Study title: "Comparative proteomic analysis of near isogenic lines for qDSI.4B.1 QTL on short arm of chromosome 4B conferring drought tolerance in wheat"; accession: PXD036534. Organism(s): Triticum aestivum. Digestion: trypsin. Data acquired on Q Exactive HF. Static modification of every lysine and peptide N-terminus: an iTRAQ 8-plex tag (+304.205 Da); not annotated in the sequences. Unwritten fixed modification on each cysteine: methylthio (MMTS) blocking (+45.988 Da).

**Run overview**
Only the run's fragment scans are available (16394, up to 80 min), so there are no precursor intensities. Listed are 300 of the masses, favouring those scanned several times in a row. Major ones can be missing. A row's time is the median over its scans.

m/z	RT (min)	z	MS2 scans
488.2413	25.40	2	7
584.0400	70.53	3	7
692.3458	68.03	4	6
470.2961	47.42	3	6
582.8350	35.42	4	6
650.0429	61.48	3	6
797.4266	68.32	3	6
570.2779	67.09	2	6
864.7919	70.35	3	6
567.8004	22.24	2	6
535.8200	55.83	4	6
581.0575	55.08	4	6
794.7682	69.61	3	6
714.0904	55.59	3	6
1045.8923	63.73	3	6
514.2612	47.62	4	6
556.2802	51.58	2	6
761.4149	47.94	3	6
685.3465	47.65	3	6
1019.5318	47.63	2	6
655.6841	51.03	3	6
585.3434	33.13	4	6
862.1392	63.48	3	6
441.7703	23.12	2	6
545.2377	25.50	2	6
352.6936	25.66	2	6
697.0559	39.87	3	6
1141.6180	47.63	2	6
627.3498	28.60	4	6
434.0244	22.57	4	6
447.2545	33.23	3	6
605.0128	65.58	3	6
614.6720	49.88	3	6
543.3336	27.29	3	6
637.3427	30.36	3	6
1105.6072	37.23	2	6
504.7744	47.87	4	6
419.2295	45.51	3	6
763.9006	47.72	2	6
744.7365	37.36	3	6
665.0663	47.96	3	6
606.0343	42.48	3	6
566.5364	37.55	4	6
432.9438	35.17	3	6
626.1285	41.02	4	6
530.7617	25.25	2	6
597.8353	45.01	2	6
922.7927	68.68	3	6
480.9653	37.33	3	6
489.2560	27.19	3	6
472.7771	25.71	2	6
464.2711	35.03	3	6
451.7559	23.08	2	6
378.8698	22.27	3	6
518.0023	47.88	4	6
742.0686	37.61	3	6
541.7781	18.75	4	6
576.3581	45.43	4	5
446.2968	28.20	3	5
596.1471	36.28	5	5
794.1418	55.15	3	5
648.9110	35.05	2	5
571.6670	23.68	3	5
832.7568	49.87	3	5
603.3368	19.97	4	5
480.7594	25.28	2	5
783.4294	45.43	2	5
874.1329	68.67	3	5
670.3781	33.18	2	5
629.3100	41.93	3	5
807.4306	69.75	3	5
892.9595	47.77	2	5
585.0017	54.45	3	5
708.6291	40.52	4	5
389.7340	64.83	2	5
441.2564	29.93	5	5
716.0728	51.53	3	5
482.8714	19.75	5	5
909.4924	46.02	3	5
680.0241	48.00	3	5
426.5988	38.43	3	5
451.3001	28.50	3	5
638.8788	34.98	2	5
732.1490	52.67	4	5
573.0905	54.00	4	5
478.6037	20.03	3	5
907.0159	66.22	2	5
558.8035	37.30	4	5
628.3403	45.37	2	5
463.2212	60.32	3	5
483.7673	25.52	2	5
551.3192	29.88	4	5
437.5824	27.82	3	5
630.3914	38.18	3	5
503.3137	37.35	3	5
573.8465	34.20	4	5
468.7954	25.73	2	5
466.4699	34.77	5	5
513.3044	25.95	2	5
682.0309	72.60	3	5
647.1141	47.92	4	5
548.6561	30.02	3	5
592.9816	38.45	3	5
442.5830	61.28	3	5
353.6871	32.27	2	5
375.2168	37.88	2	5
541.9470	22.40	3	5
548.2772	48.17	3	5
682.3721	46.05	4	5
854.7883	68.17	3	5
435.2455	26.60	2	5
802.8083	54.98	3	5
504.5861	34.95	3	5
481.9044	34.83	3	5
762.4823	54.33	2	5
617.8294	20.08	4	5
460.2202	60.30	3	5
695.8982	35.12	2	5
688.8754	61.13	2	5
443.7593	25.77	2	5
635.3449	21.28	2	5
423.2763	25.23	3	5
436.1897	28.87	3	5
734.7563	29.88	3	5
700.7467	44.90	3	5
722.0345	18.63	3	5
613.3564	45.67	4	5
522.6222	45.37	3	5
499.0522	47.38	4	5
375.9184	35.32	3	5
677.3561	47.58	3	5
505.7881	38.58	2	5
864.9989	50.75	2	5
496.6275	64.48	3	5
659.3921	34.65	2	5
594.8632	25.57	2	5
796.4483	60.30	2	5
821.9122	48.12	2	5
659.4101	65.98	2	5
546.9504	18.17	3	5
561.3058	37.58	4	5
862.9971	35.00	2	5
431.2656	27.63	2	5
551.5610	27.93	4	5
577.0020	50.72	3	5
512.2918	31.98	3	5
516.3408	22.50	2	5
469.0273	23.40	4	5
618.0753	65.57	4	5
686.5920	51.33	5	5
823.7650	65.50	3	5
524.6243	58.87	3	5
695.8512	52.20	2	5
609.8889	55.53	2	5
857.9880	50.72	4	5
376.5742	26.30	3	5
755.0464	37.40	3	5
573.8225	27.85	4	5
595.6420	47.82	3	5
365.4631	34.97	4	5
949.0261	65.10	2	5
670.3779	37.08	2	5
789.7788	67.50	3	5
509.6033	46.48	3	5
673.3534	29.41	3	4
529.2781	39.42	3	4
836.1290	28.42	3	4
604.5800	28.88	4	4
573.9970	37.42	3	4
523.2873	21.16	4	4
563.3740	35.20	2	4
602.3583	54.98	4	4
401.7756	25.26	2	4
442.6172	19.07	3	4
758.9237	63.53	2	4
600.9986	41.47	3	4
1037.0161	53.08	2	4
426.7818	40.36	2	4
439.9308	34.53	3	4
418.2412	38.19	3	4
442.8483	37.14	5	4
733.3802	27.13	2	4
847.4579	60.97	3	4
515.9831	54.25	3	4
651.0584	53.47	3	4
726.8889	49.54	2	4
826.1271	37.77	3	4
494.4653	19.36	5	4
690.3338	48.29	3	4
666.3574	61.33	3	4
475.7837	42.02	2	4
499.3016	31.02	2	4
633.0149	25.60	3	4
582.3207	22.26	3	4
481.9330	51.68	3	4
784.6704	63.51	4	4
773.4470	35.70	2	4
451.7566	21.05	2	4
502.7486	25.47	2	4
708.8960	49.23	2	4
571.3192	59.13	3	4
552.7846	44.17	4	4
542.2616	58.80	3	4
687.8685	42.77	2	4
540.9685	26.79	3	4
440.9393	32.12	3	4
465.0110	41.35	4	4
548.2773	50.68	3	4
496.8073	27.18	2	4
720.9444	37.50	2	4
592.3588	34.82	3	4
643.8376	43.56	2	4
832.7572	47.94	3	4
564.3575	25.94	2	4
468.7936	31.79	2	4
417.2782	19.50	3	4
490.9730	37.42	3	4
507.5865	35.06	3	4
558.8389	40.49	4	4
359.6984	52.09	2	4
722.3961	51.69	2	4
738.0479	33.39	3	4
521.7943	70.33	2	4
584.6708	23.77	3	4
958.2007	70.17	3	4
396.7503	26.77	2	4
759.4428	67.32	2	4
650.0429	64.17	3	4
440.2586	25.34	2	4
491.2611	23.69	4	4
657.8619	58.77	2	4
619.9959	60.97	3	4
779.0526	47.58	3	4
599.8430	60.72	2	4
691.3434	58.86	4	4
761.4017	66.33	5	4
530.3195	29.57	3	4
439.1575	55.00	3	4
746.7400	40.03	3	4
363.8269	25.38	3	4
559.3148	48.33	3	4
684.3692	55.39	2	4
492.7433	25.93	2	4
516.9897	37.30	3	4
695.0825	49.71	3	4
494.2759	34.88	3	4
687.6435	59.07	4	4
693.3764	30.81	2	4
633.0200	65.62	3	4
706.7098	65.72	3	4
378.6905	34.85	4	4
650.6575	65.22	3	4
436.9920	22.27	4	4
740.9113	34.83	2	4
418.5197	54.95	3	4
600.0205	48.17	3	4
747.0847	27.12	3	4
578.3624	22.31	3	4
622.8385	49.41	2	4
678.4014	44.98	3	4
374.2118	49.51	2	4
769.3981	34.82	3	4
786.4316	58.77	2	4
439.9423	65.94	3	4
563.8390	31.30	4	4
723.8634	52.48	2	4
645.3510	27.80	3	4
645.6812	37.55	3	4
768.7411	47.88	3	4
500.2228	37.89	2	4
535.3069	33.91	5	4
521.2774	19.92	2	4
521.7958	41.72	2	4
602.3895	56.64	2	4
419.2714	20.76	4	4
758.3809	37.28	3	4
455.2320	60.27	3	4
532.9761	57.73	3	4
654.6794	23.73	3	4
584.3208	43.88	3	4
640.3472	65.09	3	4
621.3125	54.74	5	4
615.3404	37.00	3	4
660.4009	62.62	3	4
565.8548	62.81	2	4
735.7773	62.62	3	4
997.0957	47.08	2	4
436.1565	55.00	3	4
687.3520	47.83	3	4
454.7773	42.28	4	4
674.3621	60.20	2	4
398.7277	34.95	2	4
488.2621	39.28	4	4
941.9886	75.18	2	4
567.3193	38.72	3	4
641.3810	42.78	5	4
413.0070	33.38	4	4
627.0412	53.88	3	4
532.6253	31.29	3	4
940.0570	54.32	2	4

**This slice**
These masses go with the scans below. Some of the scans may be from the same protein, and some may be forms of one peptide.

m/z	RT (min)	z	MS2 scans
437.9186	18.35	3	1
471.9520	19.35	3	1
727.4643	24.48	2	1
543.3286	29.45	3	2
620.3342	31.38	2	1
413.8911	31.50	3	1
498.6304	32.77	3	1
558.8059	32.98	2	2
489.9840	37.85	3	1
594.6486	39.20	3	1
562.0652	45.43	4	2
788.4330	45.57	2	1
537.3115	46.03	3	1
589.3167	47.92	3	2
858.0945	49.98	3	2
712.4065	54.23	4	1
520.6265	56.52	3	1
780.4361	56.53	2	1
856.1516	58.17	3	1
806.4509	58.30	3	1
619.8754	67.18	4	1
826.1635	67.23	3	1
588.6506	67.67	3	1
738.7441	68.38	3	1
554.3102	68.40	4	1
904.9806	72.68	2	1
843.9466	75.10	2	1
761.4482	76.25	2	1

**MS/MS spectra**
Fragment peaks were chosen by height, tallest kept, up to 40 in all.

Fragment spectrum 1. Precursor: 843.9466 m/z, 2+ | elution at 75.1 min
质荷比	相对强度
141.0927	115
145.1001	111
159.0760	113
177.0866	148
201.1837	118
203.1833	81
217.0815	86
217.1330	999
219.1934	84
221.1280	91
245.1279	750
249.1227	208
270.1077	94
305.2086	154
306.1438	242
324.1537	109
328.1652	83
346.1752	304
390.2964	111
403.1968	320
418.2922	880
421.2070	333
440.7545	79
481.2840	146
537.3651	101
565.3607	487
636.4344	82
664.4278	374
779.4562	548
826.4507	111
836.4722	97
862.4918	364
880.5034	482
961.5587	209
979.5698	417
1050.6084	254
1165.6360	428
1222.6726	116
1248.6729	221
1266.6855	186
Assignments:
- y2-H2O, 159.0760
- y2, 177.0866
- int DT, 217.0815
- int PF-CO, 217.1330
- int FT-CO, 221.1280
- int PF, 245.1279
- int FT, 249.1227
- whole tag, 305.2086
- y3-H2O, 306.1438
- y3, 324.1537
- int TPF-H2O, 328.1652
- int TPF, 346.1752
- a1, 390.2964
- y4-H2O, 403.1968
- b1, 418.2922
- y4, 421.2070
- a2, 537.3651
- b2, 565.3607
- a3, 636.4344
- b3, 664.4278
- b4, 779.4562
- b5-H2O, 862.4918
- b5, 880.5034
- b6-H2O, 961.5587
- b6, 979.5698
- b7, 1050.6084
- b8, 1165.6360
- b9-H2O, 1248.6729
- b9, 1266.6855
Likeliest peptide: IFVDTVADTPFTG
Probability: 99%
Source protein: Subtilisin-chymotrypsin inhibitor-2A (A0A3B5XTU1)

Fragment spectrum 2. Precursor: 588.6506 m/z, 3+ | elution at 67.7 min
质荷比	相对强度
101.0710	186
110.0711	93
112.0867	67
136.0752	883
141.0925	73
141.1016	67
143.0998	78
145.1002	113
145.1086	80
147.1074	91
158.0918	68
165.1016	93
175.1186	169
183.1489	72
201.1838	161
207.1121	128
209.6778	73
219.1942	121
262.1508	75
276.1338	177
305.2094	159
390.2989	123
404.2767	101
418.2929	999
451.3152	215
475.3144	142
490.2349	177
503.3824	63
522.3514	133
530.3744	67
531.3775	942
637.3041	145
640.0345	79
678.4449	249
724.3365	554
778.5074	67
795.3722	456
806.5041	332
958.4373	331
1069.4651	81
Assignments:
- imm Q, 101.0710
- imm R-NH3, 112.0867
- imm Y, 136.0752
- y1-NH3, 158.0918
- y1, 175.1186
- y2, 262.1508
- int FQ, 276.1338
- whole tag, 305.2094
- a1, 390.2989
- b1, 418.2929
- y4, 490.2349
- a2, 503.3824
- b2, 531.3775
- y5, 637.3041
- b3, 678.4449
- y6, 724.3365
- a4, 778.5074
- y7, 795.3722
- b4, 806.5041
- y8, 958.4373
- y9-NH3, 1069.4651
Likeliest peptide: LIFQYASFNNSR
Probability: 99%
Source protein: Photosystem II protein D1 (psbA, P12463)

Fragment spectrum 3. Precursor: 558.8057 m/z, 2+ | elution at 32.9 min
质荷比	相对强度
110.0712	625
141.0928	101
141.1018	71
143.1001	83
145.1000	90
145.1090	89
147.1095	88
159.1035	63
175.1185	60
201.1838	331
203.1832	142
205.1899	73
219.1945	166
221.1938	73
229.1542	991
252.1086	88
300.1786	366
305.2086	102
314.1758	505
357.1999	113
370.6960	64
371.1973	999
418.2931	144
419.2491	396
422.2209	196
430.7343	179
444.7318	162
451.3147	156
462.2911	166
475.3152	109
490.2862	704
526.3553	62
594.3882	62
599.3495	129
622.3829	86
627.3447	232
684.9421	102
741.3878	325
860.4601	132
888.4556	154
Assignments:
- imm H, 110.0712
- y2, 229.1542
- int HN, 252.1086
- whole tag, 305.2086
- b4(2+), 371.1973
- b1, 419.2491
- b5(2+), 444.7318
- a2, 462.2911
- b2, 490.2862
- a3, 599.3495
- b3, 627.3447
- b4, 741.3878
- a5, 860.4601
- b5, 888.4556
Likeliest peptide: NAHNFPL
Probability: 95%
Source protein: Photosystem II protein D1 (psbA, P12463)

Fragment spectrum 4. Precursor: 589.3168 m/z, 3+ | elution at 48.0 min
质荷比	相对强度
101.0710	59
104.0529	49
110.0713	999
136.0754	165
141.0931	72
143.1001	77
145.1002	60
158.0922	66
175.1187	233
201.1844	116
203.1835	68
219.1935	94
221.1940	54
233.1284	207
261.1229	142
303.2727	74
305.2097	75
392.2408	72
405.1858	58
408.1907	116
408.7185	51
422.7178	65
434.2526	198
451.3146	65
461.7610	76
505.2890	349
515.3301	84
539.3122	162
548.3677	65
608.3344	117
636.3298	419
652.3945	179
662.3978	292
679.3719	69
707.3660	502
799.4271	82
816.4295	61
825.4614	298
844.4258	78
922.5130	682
Assignments:
- imm Q, 101.0710
- imm M, 104.0529
- imm H, 110.0713
- imm Y, 136.0754
- y1-NH3, 158.0922
- y1, 175.1187
- int PY-CO, 233.1284
- int PY, 261.1229
- whole tag, 305.2097
- int PYF, 408.1907
- b5(2+), 422.7178
- b1, 434.2526
- y7(2+), 461.7610
- b2, 505.2890
- y4, 515.3301
- a3, 608.3344
- b3, 636.3298
- y5, 662.3978
- a4, 679.3719
- b4, 707.3660
- a5, 816.4295
- y6, 825.4614
- b5, 844.4258
- y7, 922.5130
Likeliest peptide: EAMAHPYFLQVR
Probability: 99%
Source protein: Casein kinase II subunit alpha (CFC21_067787, A0A9R1H8G6)

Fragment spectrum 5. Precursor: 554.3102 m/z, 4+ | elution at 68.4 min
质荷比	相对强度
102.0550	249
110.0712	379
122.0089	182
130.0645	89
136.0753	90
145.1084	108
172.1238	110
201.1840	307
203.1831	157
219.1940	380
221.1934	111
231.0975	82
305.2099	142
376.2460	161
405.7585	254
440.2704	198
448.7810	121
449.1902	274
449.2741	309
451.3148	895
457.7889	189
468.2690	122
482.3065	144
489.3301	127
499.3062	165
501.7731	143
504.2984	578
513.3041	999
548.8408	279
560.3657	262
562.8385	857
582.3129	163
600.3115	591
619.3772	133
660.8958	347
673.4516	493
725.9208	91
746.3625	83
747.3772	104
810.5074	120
Assignments:
- imm E, 102.0550
- imm H, 110.0712
- int TE, 231.0975
- whole tag, 305.2099
- b1, 376.2460
- b5(2+), 405.7585
- b6-H2O(2+), 440.2704
- b6(2+), 449.2741
- y1, 451.3148
- b2, 489.3301
- b7-H2O(2+), 504.2984
- b7(2+), 513.3041
- b3, 560.3657
- b8(2+), 562.8385
- y2, 600.3115
- b9(2+), 619.3772
- b10-H2O(2+), 660.8958
- b4, 673.4516
- y3, 747.3772
- b5, 810.5074
Likeliest peptide: AIALHSQVITEFCK
Probability: 99%
Source protein: Proton gradient regulation 5 (LOC123161281, H9C8A5)

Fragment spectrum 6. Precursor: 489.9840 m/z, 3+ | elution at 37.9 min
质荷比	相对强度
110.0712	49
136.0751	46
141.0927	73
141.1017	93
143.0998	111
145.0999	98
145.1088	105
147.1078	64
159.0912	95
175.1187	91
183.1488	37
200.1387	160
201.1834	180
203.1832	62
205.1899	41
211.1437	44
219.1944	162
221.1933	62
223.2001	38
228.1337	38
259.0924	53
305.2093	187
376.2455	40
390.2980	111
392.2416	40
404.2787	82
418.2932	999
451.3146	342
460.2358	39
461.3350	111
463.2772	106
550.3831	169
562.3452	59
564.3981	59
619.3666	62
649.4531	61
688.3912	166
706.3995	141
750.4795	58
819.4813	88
Assignments:
- int AVG, 228.1337
- whole tag, 305.2093
- b1, 392.2416
- y1, 451.3146
- b2, 463.2772
- y2, 550.3831
- b3, 562.3452
- b4, 619.3666
- y3, 649.4531
- b5-H2O, 688.3912
- b5, 706.3995
- b6, 819.4813
Likeliest peptide: SAVGSLVVK
Probability: 98%
Source protein: Calcium-transporting ATPase (LOC123120346, A0A3B6MPB0)

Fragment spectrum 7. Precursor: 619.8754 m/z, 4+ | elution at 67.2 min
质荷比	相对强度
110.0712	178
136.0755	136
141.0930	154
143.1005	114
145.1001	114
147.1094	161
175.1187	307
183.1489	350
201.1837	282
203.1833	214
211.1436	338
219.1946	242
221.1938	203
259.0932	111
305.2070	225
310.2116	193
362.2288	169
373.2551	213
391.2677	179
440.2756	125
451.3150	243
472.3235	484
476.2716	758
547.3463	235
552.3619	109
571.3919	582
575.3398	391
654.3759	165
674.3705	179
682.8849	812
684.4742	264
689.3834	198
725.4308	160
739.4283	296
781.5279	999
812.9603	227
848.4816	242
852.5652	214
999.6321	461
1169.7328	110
Assignments:
- y1, 175.1187
- int PL-CO, 183.1489
- int PL, 211.1436
- int PLV, 310.2116
- b1, 362.2288
- y3, 373.2551
- y7(2+), 391.2677
- y4, 472.3235
- b2, 476.2716
- a3, 547.3463
- y5, 571.3919
- b3, 575.3398
- b7(2+), 654.3759
- b8-NH3(2+), 674.3705
- b8(2+), 682.8849
- y6, 684.4742
- b4, 689.3834
- b9(2+), 739.4283
- y7, 781.5279
- b10(2+), 812.9603
- b11(2+), 848.4816
- y8, 852.5652
- y9, 999.6321
- y11, 1169.7328
Likeliest peptide: GNVNEGKGIFAPLVVVVR
Probability: 99%
Source protein: Proton gradient regulation 5 (LOC123161281, H9C8A5)

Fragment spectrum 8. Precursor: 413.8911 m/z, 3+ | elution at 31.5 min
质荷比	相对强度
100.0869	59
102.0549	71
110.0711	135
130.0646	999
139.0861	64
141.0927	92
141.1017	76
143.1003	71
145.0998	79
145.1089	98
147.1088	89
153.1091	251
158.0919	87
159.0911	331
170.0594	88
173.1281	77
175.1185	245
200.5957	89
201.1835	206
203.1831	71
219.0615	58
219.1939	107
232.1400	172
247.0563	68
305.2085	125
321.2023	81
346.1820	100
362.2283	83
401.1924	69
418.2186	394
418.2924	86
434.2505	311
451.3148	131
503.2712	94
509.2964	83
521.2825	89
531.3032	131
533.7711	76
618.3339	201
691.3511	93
Assignments:
- imm E, 102.0549
- y1-NH3, 158.0919
- imm W, 159.0911
- y1, 175.1185
- y2, 232.1400
- y3-NH3, 401.1924
- y3, 418.2186
- b1, 434.2505
- b2-H2O, 503.2712
- b2, 521.2825
- y4, 531.3032
- y5, 618.3339
- b4-H2O, 691.3511
Likeliest peptide: ESTSLWGR
Probability: 99%
Source protein: Photosystem II protein D1 (psbA, P12463)

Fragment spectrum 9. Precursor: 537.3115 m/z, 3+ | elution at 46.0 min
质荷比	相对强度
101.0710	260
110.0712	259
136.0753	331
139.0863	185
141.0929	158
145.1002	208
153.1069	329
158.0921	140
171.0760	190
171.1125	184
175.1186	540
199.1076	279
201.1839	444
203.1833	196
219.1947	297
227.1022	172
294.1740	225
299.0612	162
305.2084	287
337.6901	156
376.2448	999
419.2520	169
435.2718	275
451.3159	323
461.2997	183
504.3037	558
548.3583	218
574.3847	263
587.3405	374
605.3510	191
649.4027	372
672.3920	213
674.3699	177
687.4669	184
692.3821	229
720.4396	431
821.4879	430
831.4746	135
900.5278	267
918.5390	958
Assignments:
- imm Q, 101.0710
- y1-NH3, 158.0921
- int PT-CO, 171.1125
- y1, 175.1186
- int PT, 199.1076
- b1, 376.2448
- y3, 435.2718
- b2, 504.3037
- y4, 548.3583
- b3-H2O, 587.3405
- b3, 605.3510
- y5, 649.4027
- b4-H2O, 674.3699
- b4, 692.3821
- y6, 720.4396
- y7, 821.4879
- y8-H2O, 900.5278
- y8, 918.5390
Likeliest peptide: AQTSPTATIIFR
Probability: 99%
Source protein: Subtilisin-like protease (LOC123145758, A0A3B6QMB4)

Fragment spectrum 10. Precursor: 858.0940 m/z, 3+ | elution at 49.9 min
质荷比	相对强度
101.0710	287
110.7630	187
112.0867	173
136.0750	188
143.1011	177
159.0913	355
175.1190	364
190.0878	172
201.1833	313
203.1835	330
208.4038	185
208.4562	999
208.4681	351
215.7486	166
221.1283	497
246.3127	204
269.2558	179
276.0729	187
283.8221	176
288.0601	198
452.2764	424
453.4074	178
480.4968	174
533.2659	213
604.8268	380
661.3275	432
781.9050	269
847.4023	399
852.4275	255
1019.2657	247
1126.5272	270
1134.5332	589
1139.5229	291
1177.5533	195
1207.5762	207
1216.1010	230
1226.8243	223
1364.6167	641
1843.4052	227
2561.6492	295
Assignments:
- imm Q, 101.0710
- imm R-NH3, 112.0867
- imm Y, 136.0750
- imm W, 159.0913
- y1, 175.1190
- b1, 452.2764
- y5, 533.2659
- b7(2+), 604.8268
- y6, 661.3275
- b10(2+), 781.9050
- y7, 847.4023
- prec-NH3(3+), 852.4275
- y11, 1364.6167
Likeliest peptide: FITREQEPEQYWQTAGER
Probability: 90%
Source protein: Uncharacterized protein (CFC21_112052, A0A9R1MRH7)

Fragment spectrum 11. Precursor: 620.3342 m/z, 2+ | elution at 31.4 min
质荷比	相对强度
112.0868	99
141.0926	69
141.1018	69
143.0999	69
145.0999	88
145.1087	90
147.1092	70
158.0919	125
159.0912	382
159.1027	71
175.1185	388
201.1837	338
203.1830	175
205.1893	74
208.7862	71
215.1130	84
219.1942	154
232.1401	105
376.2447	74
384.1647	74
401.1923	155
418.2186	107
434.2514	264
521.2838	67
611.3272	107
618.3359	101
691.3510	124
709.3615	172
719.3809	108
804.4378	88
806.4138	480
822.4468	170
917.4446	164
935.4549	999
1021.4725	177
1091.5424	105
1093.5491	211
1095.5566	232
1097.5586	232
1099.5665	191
The same neutral mass as scan 8, at another charge and at about the same time. Recurring here: scan 8's b1, b2, y1, y2, y3 and y5.
Assignments:
- imm R-NH3, 112.0868
- y1-NH3, 158.0919
- imm W, 159.0912
- y1, 175.1185
- y2-NH3, 215.1130
- y2, 232.1401
- y3-NH3, 401.1923
- y3, 418.2186
- b1, 434.2514
- b2, 521.2838
- prec-H2O(2+), 611.3272
- y5, 618.3359
- b4-H2O, 691.3510
- b4, 709.3615
- y6, 719.3809
- b5-H2O, 804.4378
- y7, 806.4138
- b5, 822.4468
Likeliest peptide: ESTSLWGR
Probability: 99%
Source protein: Photosystem II protein D1 (psbA, P12463)

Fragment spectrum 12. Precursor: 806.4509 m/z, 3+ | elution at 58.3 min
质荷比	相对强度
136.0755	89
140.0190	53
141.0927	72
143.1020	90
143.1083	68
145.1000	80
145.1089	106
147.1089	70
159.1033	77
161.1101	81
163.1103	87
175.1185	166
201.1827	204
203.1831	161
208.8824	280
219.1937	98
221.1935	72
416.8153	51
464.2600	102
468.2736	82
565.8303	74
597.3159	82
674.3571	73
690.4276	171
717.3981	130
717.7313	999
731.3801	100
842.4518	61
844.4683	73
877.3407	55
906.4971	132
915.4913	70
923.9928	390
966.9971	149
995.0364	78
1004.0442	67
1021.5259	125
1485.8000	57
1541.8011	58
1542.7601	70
Assignments: nothing assigned
Likeliest peptide: unknown

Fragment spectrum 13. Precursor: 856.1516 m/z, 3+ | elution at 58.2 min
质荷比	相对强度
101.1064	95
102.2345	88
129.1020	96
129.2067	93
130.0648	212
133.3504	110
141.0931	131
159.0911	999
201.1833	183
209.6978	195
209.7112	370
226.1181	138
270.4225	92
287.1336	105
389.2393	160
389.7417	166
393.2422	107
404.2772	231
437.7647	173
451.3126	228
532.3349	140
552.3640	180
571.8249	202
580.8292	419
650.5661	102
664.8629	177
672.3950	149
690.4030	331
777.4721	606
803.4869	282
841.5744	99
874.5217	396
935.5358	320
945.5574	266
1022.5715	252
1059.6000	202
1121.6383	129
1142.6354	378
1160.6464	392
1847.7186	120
Assignments:
- imm W, 159.0911
- int PQ, 226.1181
- int QAS, 287.1336
- y4(2+), 389.2393
- b1, 404.2772
- y1, 451.3126
- b2, 532.3349
- y2, 552.3640
- b4-H2O, 672.3950
- b4, 690.4030
- y4, 777.4721
- b5, 803.4869
- b6, 874.5217
- y6, 935.5358
- b7, 945.5574
- y7, 1022.5715
- b8, 1059.6000
- y8, 1121.6383
- b9-H2O, 1142.6354
- b9, 1160.6464
Likeliest peptide: VQASIAANTWVVSGTPQTK
Probability: 99%
Source protein: Nascent polypeptide-associated complex subunit beta (A0A3B6IZX6)

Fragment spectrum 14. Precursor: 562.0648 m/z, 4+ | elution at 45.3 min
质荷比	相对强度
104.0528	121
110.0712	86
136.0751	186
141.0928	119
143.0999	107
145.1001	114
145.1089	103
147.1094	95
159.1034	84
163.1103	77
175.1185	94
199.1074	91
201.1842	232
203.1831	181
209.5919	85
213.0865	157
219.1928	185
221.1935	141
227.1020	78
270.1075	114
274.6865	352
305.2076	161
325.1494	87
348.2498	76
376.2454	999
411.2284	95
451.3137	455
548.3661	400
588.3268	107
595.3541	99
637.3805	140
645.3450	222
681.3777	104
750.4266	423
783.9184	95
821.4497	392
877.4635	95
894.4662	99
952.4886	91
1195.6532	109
Assignments:
- imm M, 104.0528
- int TP, 199.1074
- int PD, 213.0865
- int PE, 227.1020
- int PDG, 270.1075
- y2(2+), 274.6865
- whole tag, 305.2076
- a1, 348.2498
- b1, 376.2454
- y1, 451.3137
- y2, 548.3661
- b3, 588.3268
- y8(2+), 637.3805
- b4, 645.3450
- y10(2+), 750.4266
- b12(2+), 783.9184
Likeliest peptide: APDGTPEIRPLDMPK
Probability: 99%
Source protein: Delta-aminolevulinic acid dehydratase (LOC100859960, A0A3B6TVJ5)

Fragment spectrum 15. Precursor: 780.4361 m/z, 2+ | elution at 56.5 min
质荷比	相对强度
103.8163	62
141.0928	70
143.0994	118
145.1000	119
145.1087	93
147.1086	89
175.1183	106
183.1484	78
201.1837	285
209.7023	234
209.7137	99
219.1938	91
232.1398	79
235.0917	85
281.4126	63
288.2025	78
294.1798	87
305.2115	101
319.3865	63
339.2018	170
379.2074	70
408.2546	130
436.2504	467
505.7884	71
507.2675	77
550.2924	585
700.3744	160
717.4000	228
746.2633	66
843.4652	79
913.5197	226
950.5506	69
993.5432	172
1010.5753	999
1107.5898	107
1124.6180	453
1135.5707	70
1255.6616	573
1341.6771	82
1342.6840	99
Assignments:
- y1, 175.1183
- y2, 232.1398
- int PPV, 294.1798
- whole tag, 305.2115
- int PLQ, 339.2018
- y3, 379.2074
- a1, 408.2546
- b1, 436.2504
- y9(2+), 505.7884
- y4, 507.2675
- b2, 550.2924
- y6-NH3, 700.3744
- y6, 717.4000
- b5, 843.4652
- y8, 913.5197
- y9-NH3, 993.5432
- y9, 1010.5753
- y10-NH3, 1107.5898
- y10, 1124.6180
Likeliest peptide: MNPPVPLQFGR
Probability: 99%
Source protein: hydroperoxide dehydratase (LOC123131688, A0A3B6NJC7)

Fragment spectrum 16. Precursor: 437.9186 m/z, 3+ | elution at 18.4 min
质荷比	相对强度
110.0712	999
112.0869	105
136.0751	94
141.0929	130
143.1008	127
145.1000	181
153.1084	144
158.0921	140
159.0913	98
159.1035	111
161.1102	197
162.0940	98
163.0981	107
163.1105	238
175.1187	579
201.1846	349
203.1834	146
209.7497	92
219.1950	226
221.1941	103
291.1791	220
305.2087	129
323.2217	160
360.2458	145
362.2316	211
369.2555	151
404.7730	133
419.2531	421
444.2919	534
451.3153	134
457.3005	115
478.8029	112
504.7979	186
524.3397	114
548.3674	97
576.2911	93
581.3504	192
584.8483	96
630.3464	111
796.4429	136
Assignments:
- imm H, 110.0712
- imm R-NH3, 112.0869
- y1-NH3, 158.0921
- y1, 175.1187
- y5(2+), 291.1791
- b1, 362.2316
- b2, 419.2531
- y4, 444.2919
- y5, 581.3504
- b5, 630.3464
- y8, 796.4429
Likeliest peptide: GGPGGTHGVLR
Probability: 99%
Source protein: Eukaryotic translation initiation factor 4G (CFC21_016424, A0A9R1DYN0)

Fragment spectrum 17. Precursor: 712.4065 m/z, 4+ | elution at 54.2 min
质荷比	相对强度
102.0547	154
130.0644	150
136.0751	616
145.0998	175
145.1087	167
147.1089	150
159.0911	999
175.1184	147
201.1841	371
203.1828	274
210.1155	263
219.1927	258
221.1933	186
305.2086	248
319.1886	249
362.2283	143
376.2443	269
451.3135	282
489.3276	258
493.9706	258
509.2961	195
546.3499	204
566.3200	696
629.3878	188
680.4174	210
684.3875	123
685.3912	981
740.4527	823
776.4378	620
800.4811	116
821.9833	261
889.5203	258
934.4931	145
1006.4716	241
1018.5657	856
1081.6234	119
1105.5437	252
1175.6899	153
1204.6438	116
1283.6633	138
Assignments:
- imm E, 102.0547
- imm Y, 136.0751
- imm W, 159.0911
- whole tag, 305.2086
- b1, 376.2443
- y1, 451.3135
- b2, 489.3276
- y8(3+), 493.9706
- b3, 546.3499
- b4-H2O, 629.3878
- y3, 680.4174
- y8(2+), 740.4527
- b5, 776.4378
- int PGKNV, 800.4811
- y9(2+), 821.9833
- b6, 889.5203
- b7, 1018.5657
- b8, 1204.6438
Likeliest peptide: AIGTEIEWYPGKNVTQK
Probability: 99%
Source protein: Nucleosome assembly protein (LOC123149461, A0A3B6R922)

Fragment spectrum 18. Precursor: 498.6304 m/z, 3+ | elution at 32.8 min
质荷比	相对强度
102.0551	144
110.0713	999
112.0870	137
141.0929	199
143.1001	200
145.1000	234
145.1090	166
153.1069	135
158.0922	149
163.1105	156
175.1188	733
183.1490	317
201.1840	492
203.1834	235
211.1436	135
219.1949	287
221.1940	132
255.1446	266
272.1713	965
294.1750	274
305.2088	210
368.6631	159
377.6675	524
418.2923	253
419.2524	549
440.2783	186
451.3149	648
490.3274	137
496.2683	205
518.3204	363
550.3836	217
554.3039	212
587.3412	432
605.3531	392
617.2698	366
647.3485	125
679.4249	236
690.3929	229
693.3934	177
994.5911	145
Assignments:
- imm E, 102.0551
- imm R-NH3, 112.0870
- y1-NH3, 158.0922
- y1, 175.1188
- y2-NH3, 255.1446
- y2, 272.1713
- y5, 647.3485
- b6, 994.5911
Likeliest peptide: RTVSVFVEPR
Probability: 90%
Source protein: Limit dextrinase type starch debranching enzyme (LD1, A0A3B6R9Y4)

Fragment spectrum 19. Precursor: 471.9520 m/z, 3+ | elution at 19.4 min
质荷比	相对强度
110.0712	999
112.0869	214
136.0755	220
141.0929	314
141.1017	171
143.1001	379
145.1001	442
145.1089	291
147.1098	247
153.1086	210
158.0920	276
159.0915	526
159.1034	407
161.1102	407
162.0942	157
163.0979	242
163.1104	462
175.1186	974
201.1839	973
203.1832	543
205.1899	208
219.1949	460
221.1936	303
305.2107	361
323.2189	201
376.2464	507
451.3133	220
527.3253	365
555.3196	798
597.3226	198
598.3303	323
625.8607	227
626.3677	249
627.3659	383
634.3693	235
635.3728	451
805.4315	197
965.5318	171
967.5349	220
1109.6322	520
Assignments:
- imm R-NH3, 112.0869
- y1-NH3, 158.0920
- imm W, 159.0915
- y1, 175.1186
- whole tag, 305.2107
- b1, 376.2464
- b5(2+), 527.3253
Likeliest peptide: ATSGKWR
Probability: 50%
Source protein: Protein translocase subunit SecA (CFC21_047090, A0A9R1FXF1), if the peptide is right

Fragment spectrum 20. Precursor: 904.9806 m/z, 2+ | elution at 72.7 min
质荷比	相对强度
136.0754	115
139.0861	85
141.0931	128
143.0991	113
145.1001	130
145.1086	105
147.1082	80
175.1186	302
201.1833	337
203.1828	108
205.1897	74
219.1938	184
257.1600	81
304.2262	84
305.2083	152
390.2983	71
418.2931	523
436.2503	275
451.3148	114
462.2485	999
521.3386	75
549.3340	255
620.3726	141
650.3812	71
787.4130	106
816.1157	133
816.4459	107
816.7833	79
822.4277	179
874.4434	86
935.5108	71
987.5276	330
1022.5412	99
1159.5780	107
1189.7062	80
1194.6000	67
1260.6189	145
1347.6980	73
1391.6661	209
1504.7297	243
Assignments:
- y1, 175.1186
- y2-NH3, 257.1600
- whole tag, 305.2083
- a1, 390.2983
- b1, 418.2931
- y4, 462.2485
- a2, 521.3386
- b2, 549.3340
- b3, 650.3812
- y7, 787.4130
- b5, 822.4277
- y8, 874.4434
- b6, 935.5108
- y9, 987.5276
- b7, 1022.5412
- y11, 1159.5780
- y12, 1260.6189
- b10, 1347.6980
- y13, 1391.6661
Likeliest peptide: LMTGDLSPLDGMVR
Probability: 99%
Source protein: ABCF1d (LOC123154812, A0A2P1AAU6)

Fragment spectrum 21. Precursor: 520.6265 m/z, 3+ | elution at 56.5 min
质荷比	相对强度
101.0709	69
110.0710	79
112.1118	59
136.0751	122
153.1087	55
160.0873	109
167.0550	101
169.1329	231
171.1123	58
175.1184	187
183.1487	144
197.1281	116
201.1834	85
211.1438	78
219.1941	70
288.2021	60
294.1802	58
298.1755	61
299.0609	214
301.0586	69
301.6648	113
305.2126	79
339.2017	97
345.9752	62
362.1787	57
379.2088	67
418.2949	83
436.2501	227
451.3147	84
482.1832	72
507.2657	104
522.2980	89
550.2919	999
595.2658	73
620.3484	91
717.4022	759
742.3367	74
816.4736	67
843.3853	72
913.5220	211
Same neutral mass as scan 15, at another charge and at about the same time. The peaks in common include scan 15's b1, b2, y1, y3, y4, y6 and y8.
Assignments:
- imm Q, 101.0709
- int PV-CO, 169.1329
- y1, 175.1184
- int PL-CO, 183.1487
- int PV, 197.1281
- int PL, 211.1438
- int PPV, 294.1802
- whole tag, 305.2126
- int PLQ, 339.2017
- y3-NH3, 362.1787
- y3, 379.2088
- b1, 436.2501
- y4, 507.2657
- a2, 522.2980
- b2, 550.2919
- y5, 620.3484
- y6, 717.4022
- y7, 816.4736
- y8, 913.5220
Likeliest peptide: MNPPVPLQFGR
Probability: 99%
Source protein: hydroperoxide dehydratase (LOC123131688, A0A3B6NJC7)

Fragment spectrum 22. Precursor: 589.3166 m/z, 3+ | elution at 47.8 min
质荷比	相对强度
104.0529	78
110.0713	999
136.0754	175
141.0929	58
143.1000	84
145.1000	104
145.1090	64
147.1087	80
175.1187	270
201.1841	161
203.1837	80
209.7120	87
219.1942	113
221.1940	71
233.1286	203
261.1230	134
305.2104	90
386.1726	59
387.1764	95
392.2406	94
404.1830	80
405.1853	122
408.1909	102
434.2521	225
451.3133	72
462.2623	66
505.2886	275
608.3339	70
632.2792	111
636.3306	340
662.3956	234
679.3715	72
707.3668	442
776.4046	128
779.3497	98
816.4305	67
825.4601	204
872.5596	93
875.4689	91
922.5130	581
The same precursor as scan 4 and at about the same time. Recurring here: scan 4's b1, b2, b3, b4, y1, y5, y6 and y7.
Assignments:
- imm M, 104.0529
- imm H, 110.0713
- imm Y, 136.0754
- y1, 175.1187
- int PY-CO, 233.1286
- int PY, 261.1230
- whole tag, 305.2104
- int PYF, 408.1909
- b1, 434.2521
- b2, 505.2886
- a3, 608.3339
- b3, 636.3306
- y5, 662.3956
- a4, 679.3715
- b4, 707.3668
- y6, 825.4601
- y7, 922.5130
Likeliest peptide: EAMAHPYFLQVR
Probability: 99%
Source protein: Casein kinase II subunit alpha (CFC21_067787, A0A9R1H8G6)

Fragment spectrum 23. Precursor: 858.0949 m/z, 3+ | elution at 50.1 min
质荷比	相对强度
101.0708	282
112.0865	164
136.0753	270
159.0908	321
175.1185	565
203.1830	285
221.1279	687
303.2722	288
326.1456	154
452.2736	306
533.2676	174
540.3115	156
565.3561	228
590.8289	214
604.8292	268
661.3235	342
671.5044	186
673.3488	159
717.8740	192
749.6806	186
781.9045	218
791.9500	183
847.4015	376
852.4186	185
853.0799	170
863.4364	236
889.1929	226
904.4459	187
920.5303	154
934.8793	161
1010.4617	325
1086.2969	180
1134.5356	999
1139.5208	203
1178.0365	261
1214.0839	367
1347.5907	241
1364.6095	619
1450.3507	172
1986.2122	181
Same precursor as scan 10 and at about the same time. Shared peaks include that scan's b1, b7(2+), b10(2+), y1, y5, y6, y7 and y11.
Assignments:
- imm Q, 101.0708
- imm R-NH3, 112.0865
- imm Y, 136.0753
- imm W, 159.0908
- y1, 175.1185
- b1, 452.2736
- y5, 533.2676
- b6(2+), 540.3115
- b2, 565.3561
- b7(2+), 604.8292
- y6, 661.3235
- b9(2+), 717.8740
- b10(2+), 781.9045
- y7, 847.4015
- prec-NH3(3+), 852.4186
- b11(2+), 863.4364
- y8, 1010.4617
- y11-NH3, 1347.5907
- y11, 1364.6095
Likeliest peptide: FITREQEPEQYWQTAGER
Probability: 99%
Source protein: Uncharacterized protein (CFC21_112052, A0A9R1MRH7)

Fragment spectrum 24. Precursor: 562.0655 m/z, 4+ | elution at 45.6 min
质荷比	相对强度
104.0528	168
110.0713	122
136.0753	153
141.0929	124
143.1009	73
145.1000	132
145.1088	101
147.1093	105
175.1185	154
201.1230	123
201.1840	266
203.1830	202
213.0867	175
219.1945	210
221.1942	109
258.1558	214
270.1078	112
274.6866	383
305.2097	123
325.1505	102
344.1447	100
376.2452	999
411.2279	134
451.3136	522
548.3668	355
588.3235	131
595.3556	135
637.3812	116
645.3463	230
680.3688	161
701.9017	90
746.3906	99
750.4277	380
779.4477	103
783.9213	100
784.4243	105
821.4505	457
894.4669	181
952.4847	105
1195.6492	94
The same precursor as scan 14 and at about the same time. Recurring here: scan 14's b3, b4, b12(2+), y1, y2, y2(2+), y8(2+) and y10(2+).
Assignments:
- imm M, 104.0528
- int PD, 213.0867
- int PDG, 270.1078
- y2(2+), 274.6866
- whole tag, 305.2097
- b1, 376.2452
- y1, 451.3136
- y2, 548.3668
- b3, 588.3235
- y8(2+), 637.3812
- b4, 645.3463
- y9(2+), 701.9017
- b5, 746.3906
- y10(2+), 750.4277
- b12(2+), 783.9213
- b12(2+) iso1, 784.4243
Likeliest peptide: APDGTPEIRPLDMPK
Probability: 99%
Source protein: Delta-aminolevulinic acid dehydratase (LOC100859960, A0A3B6TVJ5)

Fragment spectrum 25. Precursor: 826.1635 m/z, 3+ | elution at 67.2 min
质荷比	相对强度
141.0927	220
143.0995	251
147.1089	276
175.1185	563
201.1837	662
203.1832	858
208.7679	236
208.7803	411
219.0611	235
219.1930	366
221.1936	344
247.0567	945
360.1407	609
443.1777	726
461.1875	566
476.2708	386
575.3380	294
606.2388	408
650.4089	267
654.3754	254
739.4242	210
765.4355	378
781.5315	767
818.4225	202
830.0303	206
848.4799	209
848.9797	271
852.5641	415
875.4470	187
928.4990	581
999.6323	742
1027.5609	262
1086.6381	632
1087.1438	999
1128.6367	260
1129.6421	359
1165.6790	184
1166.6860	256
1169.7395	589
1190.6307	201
Same neutral mass as scan 7, at another charge and at about the same time. The peaks in common include that scan's b7(2+), b9(2+), b11(2+), y1, y7, y8, y9 and y11.
Assignments:
- y1, 175.1185
- b2, 476.2708
- b3, 575.3380
- b7(2+), 654.3754
- b9(2+), 739.4242
- y7, 781.5315
- b5, 818.4225
- y13(2+), 830.0303
- b11(2+), 848.4799
- b11(2+) iso1, 848.9797
- y8, 852.5641
- b6, 875.4470
- y9, 999.6323
- y11, 1169.7395
Likeliest peptide: GNVNEGKGIFAPLVVVVR
Probability: 99%
Source protein: Proton gradient regulation 5 (LOC123161281, H9C8A5)

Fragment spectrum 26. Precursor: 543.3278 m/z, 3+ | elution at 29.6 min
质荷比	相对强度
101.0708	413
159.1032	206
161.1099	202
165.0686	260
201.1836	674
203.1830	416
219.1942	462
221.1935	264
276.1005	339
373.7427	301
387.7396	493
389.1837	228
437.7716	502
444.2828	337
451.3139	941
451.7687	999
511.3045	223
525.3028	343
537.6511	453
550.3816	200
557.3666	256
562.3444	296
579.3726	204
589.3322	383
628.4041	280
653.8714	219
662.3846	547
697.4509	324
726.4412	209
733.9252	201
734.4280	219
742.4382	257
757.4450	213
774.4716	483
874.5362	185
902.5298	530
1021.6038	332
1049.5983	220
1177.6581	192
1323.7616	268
Assignments:
- imm Q, 101.0708
- b4(2+), 387.7396
- y1, 451.3139
- b5(2+), 451.7687
- b6(2+), 525.3028
- prec-NH3(3+), 537.6511
- b2-NH3, 557.3666
- y2-NH3, 562.3444
- y2, 579.3726
- b7(2+), 589.3322
- b3-NH3, 628.4041
- y3, 726.4412
- b4-NH3, 757.4450
- b4, 774.4716
- a5, 874.5362
- b5, 902.5298
- a6, 1021.6038
- b6, 1049.5983
- b7, 1177.6581
Likeliest peptide: RLAEQFQK
Probability: 99%
Source protein: Nascent polypeptide-associated complex subunit beta (A0A3B6IZX6)

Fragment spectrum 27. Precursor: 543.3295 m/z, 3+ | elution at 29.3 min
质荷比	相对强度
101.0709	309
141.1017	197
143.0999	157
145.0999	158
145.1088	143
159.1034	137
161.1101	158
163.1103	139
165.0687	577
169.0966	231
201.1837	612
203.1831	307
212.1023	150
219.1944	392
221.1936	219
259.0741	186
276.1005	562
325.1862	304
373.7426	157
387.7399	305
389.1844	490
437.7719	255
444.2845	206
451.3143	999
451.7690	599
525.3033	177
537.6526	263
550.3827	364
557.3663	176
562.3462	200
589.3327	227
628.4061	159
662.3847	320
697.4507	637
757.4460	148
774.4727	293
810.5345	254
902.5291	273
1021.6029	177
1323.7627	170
The same precursor as scan 26 and at about the same time. The peaks in common include that scan's b4, b4(2+), b5, b5(2+), b6(2+), b7(2+) and y1.
Assignments:
- imm Q, 101.0709
- b4(2+), 387.7399
- y1, 451.3143
- b5(2+), 451.7690
- b6(2+), 525.3033
- prec-NH3(3+), 537.6526
- b2-NH3, 557.3663
- y2-NH3, 562.3462
- b7(2+), 589.3327
- b3-NH3, 628.4061
- b4-NH3, 757.4460
- b4, 774.4727
- b5, 902.5291
Likeliest peptide: RLAEQFQK
Probability: 98%
Source protein: Nascent polypeptide-associated complex subunit beta (A0A3B6IZX6)

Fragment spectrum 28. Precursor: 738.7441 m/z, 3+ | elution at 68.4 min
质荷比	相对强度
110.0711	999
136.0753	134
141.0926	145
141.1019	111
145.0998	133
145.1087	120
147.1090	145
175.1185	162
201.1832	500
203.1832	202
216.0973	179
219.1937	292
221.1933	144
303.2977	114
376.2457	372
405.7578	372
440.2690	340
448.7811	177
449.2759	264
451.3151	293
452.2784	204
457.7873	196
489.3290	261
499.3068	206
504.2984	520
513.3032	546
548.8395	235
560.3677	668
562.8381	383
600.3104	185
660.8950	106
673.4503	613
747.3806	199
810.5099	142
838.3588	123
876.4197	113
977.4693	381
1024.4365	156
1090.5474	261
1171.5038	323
Same neutral mass as scan 5, in a different charge state and at about the same time. The peaks in common include that scan's b5, b5(2+), b6(2+), b7(2+), b8(2+), y1, y2 and y3.
Assignments:
- imm H, 110.0711
- int SQ, 216.0973
- b1, 376.2457
- b5(2+), 405.7578
- b6-H2O(2+), 440.2690
- b6(2+), 449.2759
- y1, 451.3151
- b2, 489.3290
- b7-H2O(2+), 504.2984
- b7(2+), 513.3032
- b3, 560.3677
- b8(2+), 562.8381
- y2, 600.3104
- b10-H2O(2+), 660.8950
- b4, 673.4503
- y3, 747.3806
- b5, 810.5099
- y4, 876.4197
- y5, 977.4693
- y6, 1090.5474
Likeliest peptide: AIALHSQVITEFCK
Probability: 99%
Source protein: Proton gradient regulation 5 (LOC123161281, H9C8A5)

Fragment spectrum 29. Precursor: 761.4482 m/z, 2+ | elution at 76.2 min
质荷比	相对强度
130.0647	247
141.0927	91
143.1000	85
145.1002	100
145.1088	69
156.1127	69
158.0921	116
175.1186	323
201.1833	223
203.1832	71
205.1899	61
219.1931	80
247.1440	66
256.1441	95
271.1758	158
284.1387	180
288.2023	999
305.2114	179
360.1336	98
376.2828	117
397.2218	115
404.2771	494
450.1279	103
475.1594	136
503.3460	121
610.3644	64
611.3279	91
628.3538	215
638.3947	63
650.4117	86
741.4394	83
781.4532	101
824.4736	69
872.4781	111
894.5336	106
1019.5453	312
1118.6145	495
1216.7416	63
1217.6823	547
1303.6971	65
Assignments:
- y1-NH3, 158.0921
- y1, 175.1186
- int VF, 247.1440
- int PW-CO, 256.1441
- int PW, 284.1387
- whole tag, 305.2114
- a1, 376.2828
- int LPW, 397.2218
- b1, 404.2771
- b2, 503.3460
- y5-NH3, 611.3279
- y5, 628.3538
- b3, 650.4117
- y6, 741.4394
- b4, 781.4532
- y7, 872.4781
- b5, 894.5336
- y8, 1019.5453
- y9, 1118.6145
Likeliest peptide: VVFMLPWLGR
Probability: 99%
Source protein: Glycerol-3-phosphate dehydrogenase (LOC123043436, A0A3B6BZ54)

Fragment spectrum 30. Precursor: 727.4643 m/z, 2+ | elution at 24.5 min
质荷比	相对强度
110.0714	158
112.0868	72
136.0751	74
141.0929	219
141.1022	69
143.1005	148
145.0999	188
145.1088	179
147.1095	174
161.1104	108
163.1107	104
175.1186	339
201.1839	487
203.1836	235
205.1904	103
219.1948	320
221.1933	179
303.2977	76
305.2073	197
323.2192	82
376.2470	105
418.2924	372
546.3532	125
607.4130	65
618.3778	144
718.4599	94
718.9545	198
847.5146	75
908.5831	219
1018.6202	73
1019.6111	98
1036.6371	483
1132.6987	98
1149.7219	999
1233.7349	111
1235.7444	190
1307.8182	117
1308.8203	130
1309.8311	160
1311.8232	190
Assignments:
- imm R-NH3, 112.0868
- y1, 175.1186
- b1, 418.2924
- b2, 546.3532
- y2, 607.4130
- prec-H2O(2+), 718.4599
- prec-NH3(2+), 718.9545
- b5, 847.5146
- y5, 908.5831
- y6-H2O, 1018.6202
- y6-NH3, 1019.6111
- y6, 1036.6371
Likeliest peptide: LQSTLKR
Probability: 95%
Source protein: Nascent polypeptide-associated complex subunit beta (A0A3B6IZX6)

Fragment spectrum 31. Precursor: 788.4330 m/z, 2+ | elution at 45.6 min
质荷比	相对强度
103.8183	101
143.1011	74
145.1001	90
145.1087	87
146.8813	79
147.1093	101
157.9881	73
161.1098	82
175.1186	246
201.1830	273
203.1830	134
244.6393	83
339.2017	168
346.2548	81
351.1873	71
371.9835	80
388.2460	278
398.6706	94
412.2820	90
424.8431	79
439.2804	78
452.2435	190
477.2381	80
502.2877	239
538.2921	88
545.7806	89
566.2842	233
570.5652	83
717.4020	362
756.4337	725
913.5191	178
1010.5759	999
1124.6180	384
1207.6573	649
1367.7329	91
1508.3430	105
Against scan 21, the neutral mass is about 15.99 Da heavier. The peaks in common include that scan's y1, y6 and y8. Shifted by that mass: scan 21's b1 to 452.2435, b2 to 566.2842.
Assignments:
- y1, 175.1186
- int PLQ, 339.2017
- b1, 452.2435
- b2-CH4SO, 502.2877
- a2, 538.2921
- b2, 566.2842
- y6, 717.4020
- prec-CH4SO(2+), 756.4337
- y8, 913.5191
- y9, 1010.5759
- y10, 1124.6180
Likeliest peptide: M[Oxidation]NPPVPLQFGR
Probability: 99%
Source protein: hydroperoxide dehydratase (LOC123131688, A0A3B6NJC7)

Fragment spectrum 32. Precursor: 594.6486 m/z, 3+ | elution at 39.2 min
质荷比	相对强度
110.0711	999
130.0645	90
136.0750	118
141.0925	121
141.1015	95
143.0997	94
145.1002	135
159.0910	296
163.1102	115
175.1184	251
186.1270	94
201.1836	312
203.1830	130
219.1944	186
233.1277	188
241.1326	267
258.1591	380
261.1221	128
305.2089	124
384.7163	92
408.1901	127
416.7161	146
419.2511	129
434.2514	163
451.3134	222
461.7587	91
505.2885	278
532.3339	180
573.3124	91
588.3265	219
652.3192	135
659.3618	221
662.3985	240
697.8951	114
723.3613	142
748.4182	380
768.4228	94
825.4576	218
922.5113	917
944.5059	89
Against scan 4, the neutral mass is about 16.00 Da heavier. Recurring here: that scan's b1, b2, y1, y5, y6, y7 and y7(2+). Moved by the same mass: that scan's b3 to 652.3192, b4 to 723.3613.
Assignments:
- imm H, 110.0711
- imm Y, 136.0750
- y1, 175.1184
- int PY-CO, 233.1277
- int PY, 261.1221
- whole tag, 305.2089
- int PYF, 408.1901
- b1, 434.2514
- y7(2+), 461.7587
- b2, 505.2885
- prec-CH4SO(3+), 573.3124
- b3-CH4SO, 588.3265
- b3, 652.3192
- b4-CH4SO, 659.3618
- y5, 662.3985
- b4, 723.3613
- y6, 825.4576
- y7, 922.5113
Likeliest peptide: EAM[Oxidation]AHPYFLQVR
Probability: 99%
Source protein: Casein kinase II subunit alpha (CFC21_067787, A0A9R1H8G6)

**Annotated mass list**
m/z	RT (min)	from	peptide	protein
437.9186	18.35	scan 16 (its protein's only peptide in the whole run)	GGPGGTHGVLR	Eukaryotic translation initiation factor 4G (A0A9R1DYN0) (rests on one peptide)
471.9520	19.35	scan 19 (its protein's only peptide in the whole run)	ATSGKWR (uncertain)	Protein translocase subunit SecA (A0A9R1FXF1), if the peptide is right (rests on one peptide)
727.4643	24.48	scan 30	LQSTLKR	Nascent polypeptide-associated complex subunit beta (A0A3B6IZX6)
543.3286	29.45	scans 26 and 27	RLAEQFQK	Nascent polypeptide-associated complex subunit beta (A0A3B6IZX6)
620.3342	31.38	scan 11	ESTSLWGR	psbA
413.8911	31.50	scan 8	ESTSLWGR	psbA
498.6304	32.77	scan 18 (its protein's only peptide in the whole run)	RTVSVFVEPR	LD1 (rests on one peptide)
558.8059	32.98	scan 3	NAHNFPL	psbA
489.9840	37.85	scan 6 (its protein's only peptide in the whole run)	SAVGSLVVK	Calcium-transporting ATPase (A0A3B6MPB0) (rests on one peptide)
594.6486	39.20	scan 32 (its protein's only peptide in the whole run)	EAM[Oxidation]AHPYFLQVR	Casein kinase II subunit alpha (A0A9R1H8G6) (rests on one peptide)
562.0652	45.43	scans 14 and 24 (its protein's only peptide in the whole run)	APDGTPEIRPLDMPK	Delta-aminolevulinic acid dehydratase (A0A3B6TVJ5) (rests on one peptide)
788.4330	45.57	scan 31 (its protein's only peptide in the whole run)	M[Oxidation]NPPVPLQFGR	hydroperoxide dehydratase (A0A3B6NJC7) (rests on one peptide)
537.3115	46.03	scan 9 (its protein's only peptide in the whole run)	AQTSPTATIIFR	Subtilisin-like protease (A0A3B6QMB4) (rests on one peptide)
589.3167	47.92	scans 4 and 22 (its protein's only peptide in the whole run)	EAMAHPYFLQVR	Casein kinase II subunit alpha (A0A9R1H8G6) (rests on one peptide)
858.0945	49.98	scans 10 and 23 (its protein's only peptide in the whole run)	FITREQEPEQYWQTAGER	Uncharacterized protein (A0A9R1MRH7) (rests on one peptide)
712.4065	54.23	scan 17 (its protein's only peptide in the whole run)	AIGTEIEWYPGKNVTQK	Nucleosome assembly protein (A0A3B6R922) (rests on one peptide)
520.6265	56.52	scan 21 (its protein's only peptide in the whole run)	MNPPVPLQFGR	hydroperoxide dehydratase (A0A3B6NJC7) (rests on one peptide)
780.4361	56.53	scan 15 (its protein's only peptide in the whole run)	MNPPVPLQFGR	hydroperoxide dehydratase (A0A3B6NJC7) (rests on one peptide)
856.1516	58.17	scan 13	VQASIAANTWVVSGTPQTK	Nascent polypeptide-associated complex subunit beta (A0A3B6IZX6)
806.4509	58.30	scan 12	unknown	-
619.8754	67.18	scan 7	GNVNEGKGIFAPLVVVVR	Proton gradient regulation 5 (H9C8A5)
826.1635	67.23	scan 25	GNVNEGKGIFAPLVVVVR	Proton gradient regulation 5 (H9C8A5)
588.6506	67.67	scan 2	LIFQYASFNNSR	psbA
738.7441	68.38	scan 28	AIALHSQVITEFCK	Proton gradient regulation 5 (H9C8A5)
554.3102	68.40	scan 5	AIALHSQVITEFCK	Proton gradient regulation 5 (H9C8A5)
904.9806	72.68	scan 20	LMTGDLSPLDGMVR	ABCF1d (A0A2P1AAU6)
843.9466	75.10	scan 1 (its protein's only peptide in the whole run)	IFVDTVADTPFTG	Subtilisin-chymotrypsin inhibitor-2A (A0A3B5XTU1) (rests on one peptide)
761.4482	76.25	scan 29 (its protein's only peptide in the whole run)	VVFMLPWLGR	Glycerol-3-phosphate dehydrogenase (A0A3B6BZ54) (rests on one peptide)

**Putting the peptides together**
- Scans 2, 3, 8 and 11: 3 peptides of Photosystem II protein D1 (psbA, P12463). These scans cover residues 9-16, 258-269 and 335-341 of its 353 residues.
- Scans 5, 7, 25 and 28: 2 peptides of Proton gradient regulation 5 (LOC123161281, H9C8A5). These scans cover residues 50-67 and 82-95 of its 122 residues.
- Scans 13, 26, 27 and 30: 3 peptides of Nascent polypeptide-associated complex subunit beta (A0A3B6IZX6). These scans cover residues 48-54, 82-100 and 127-134 of its 191 residues.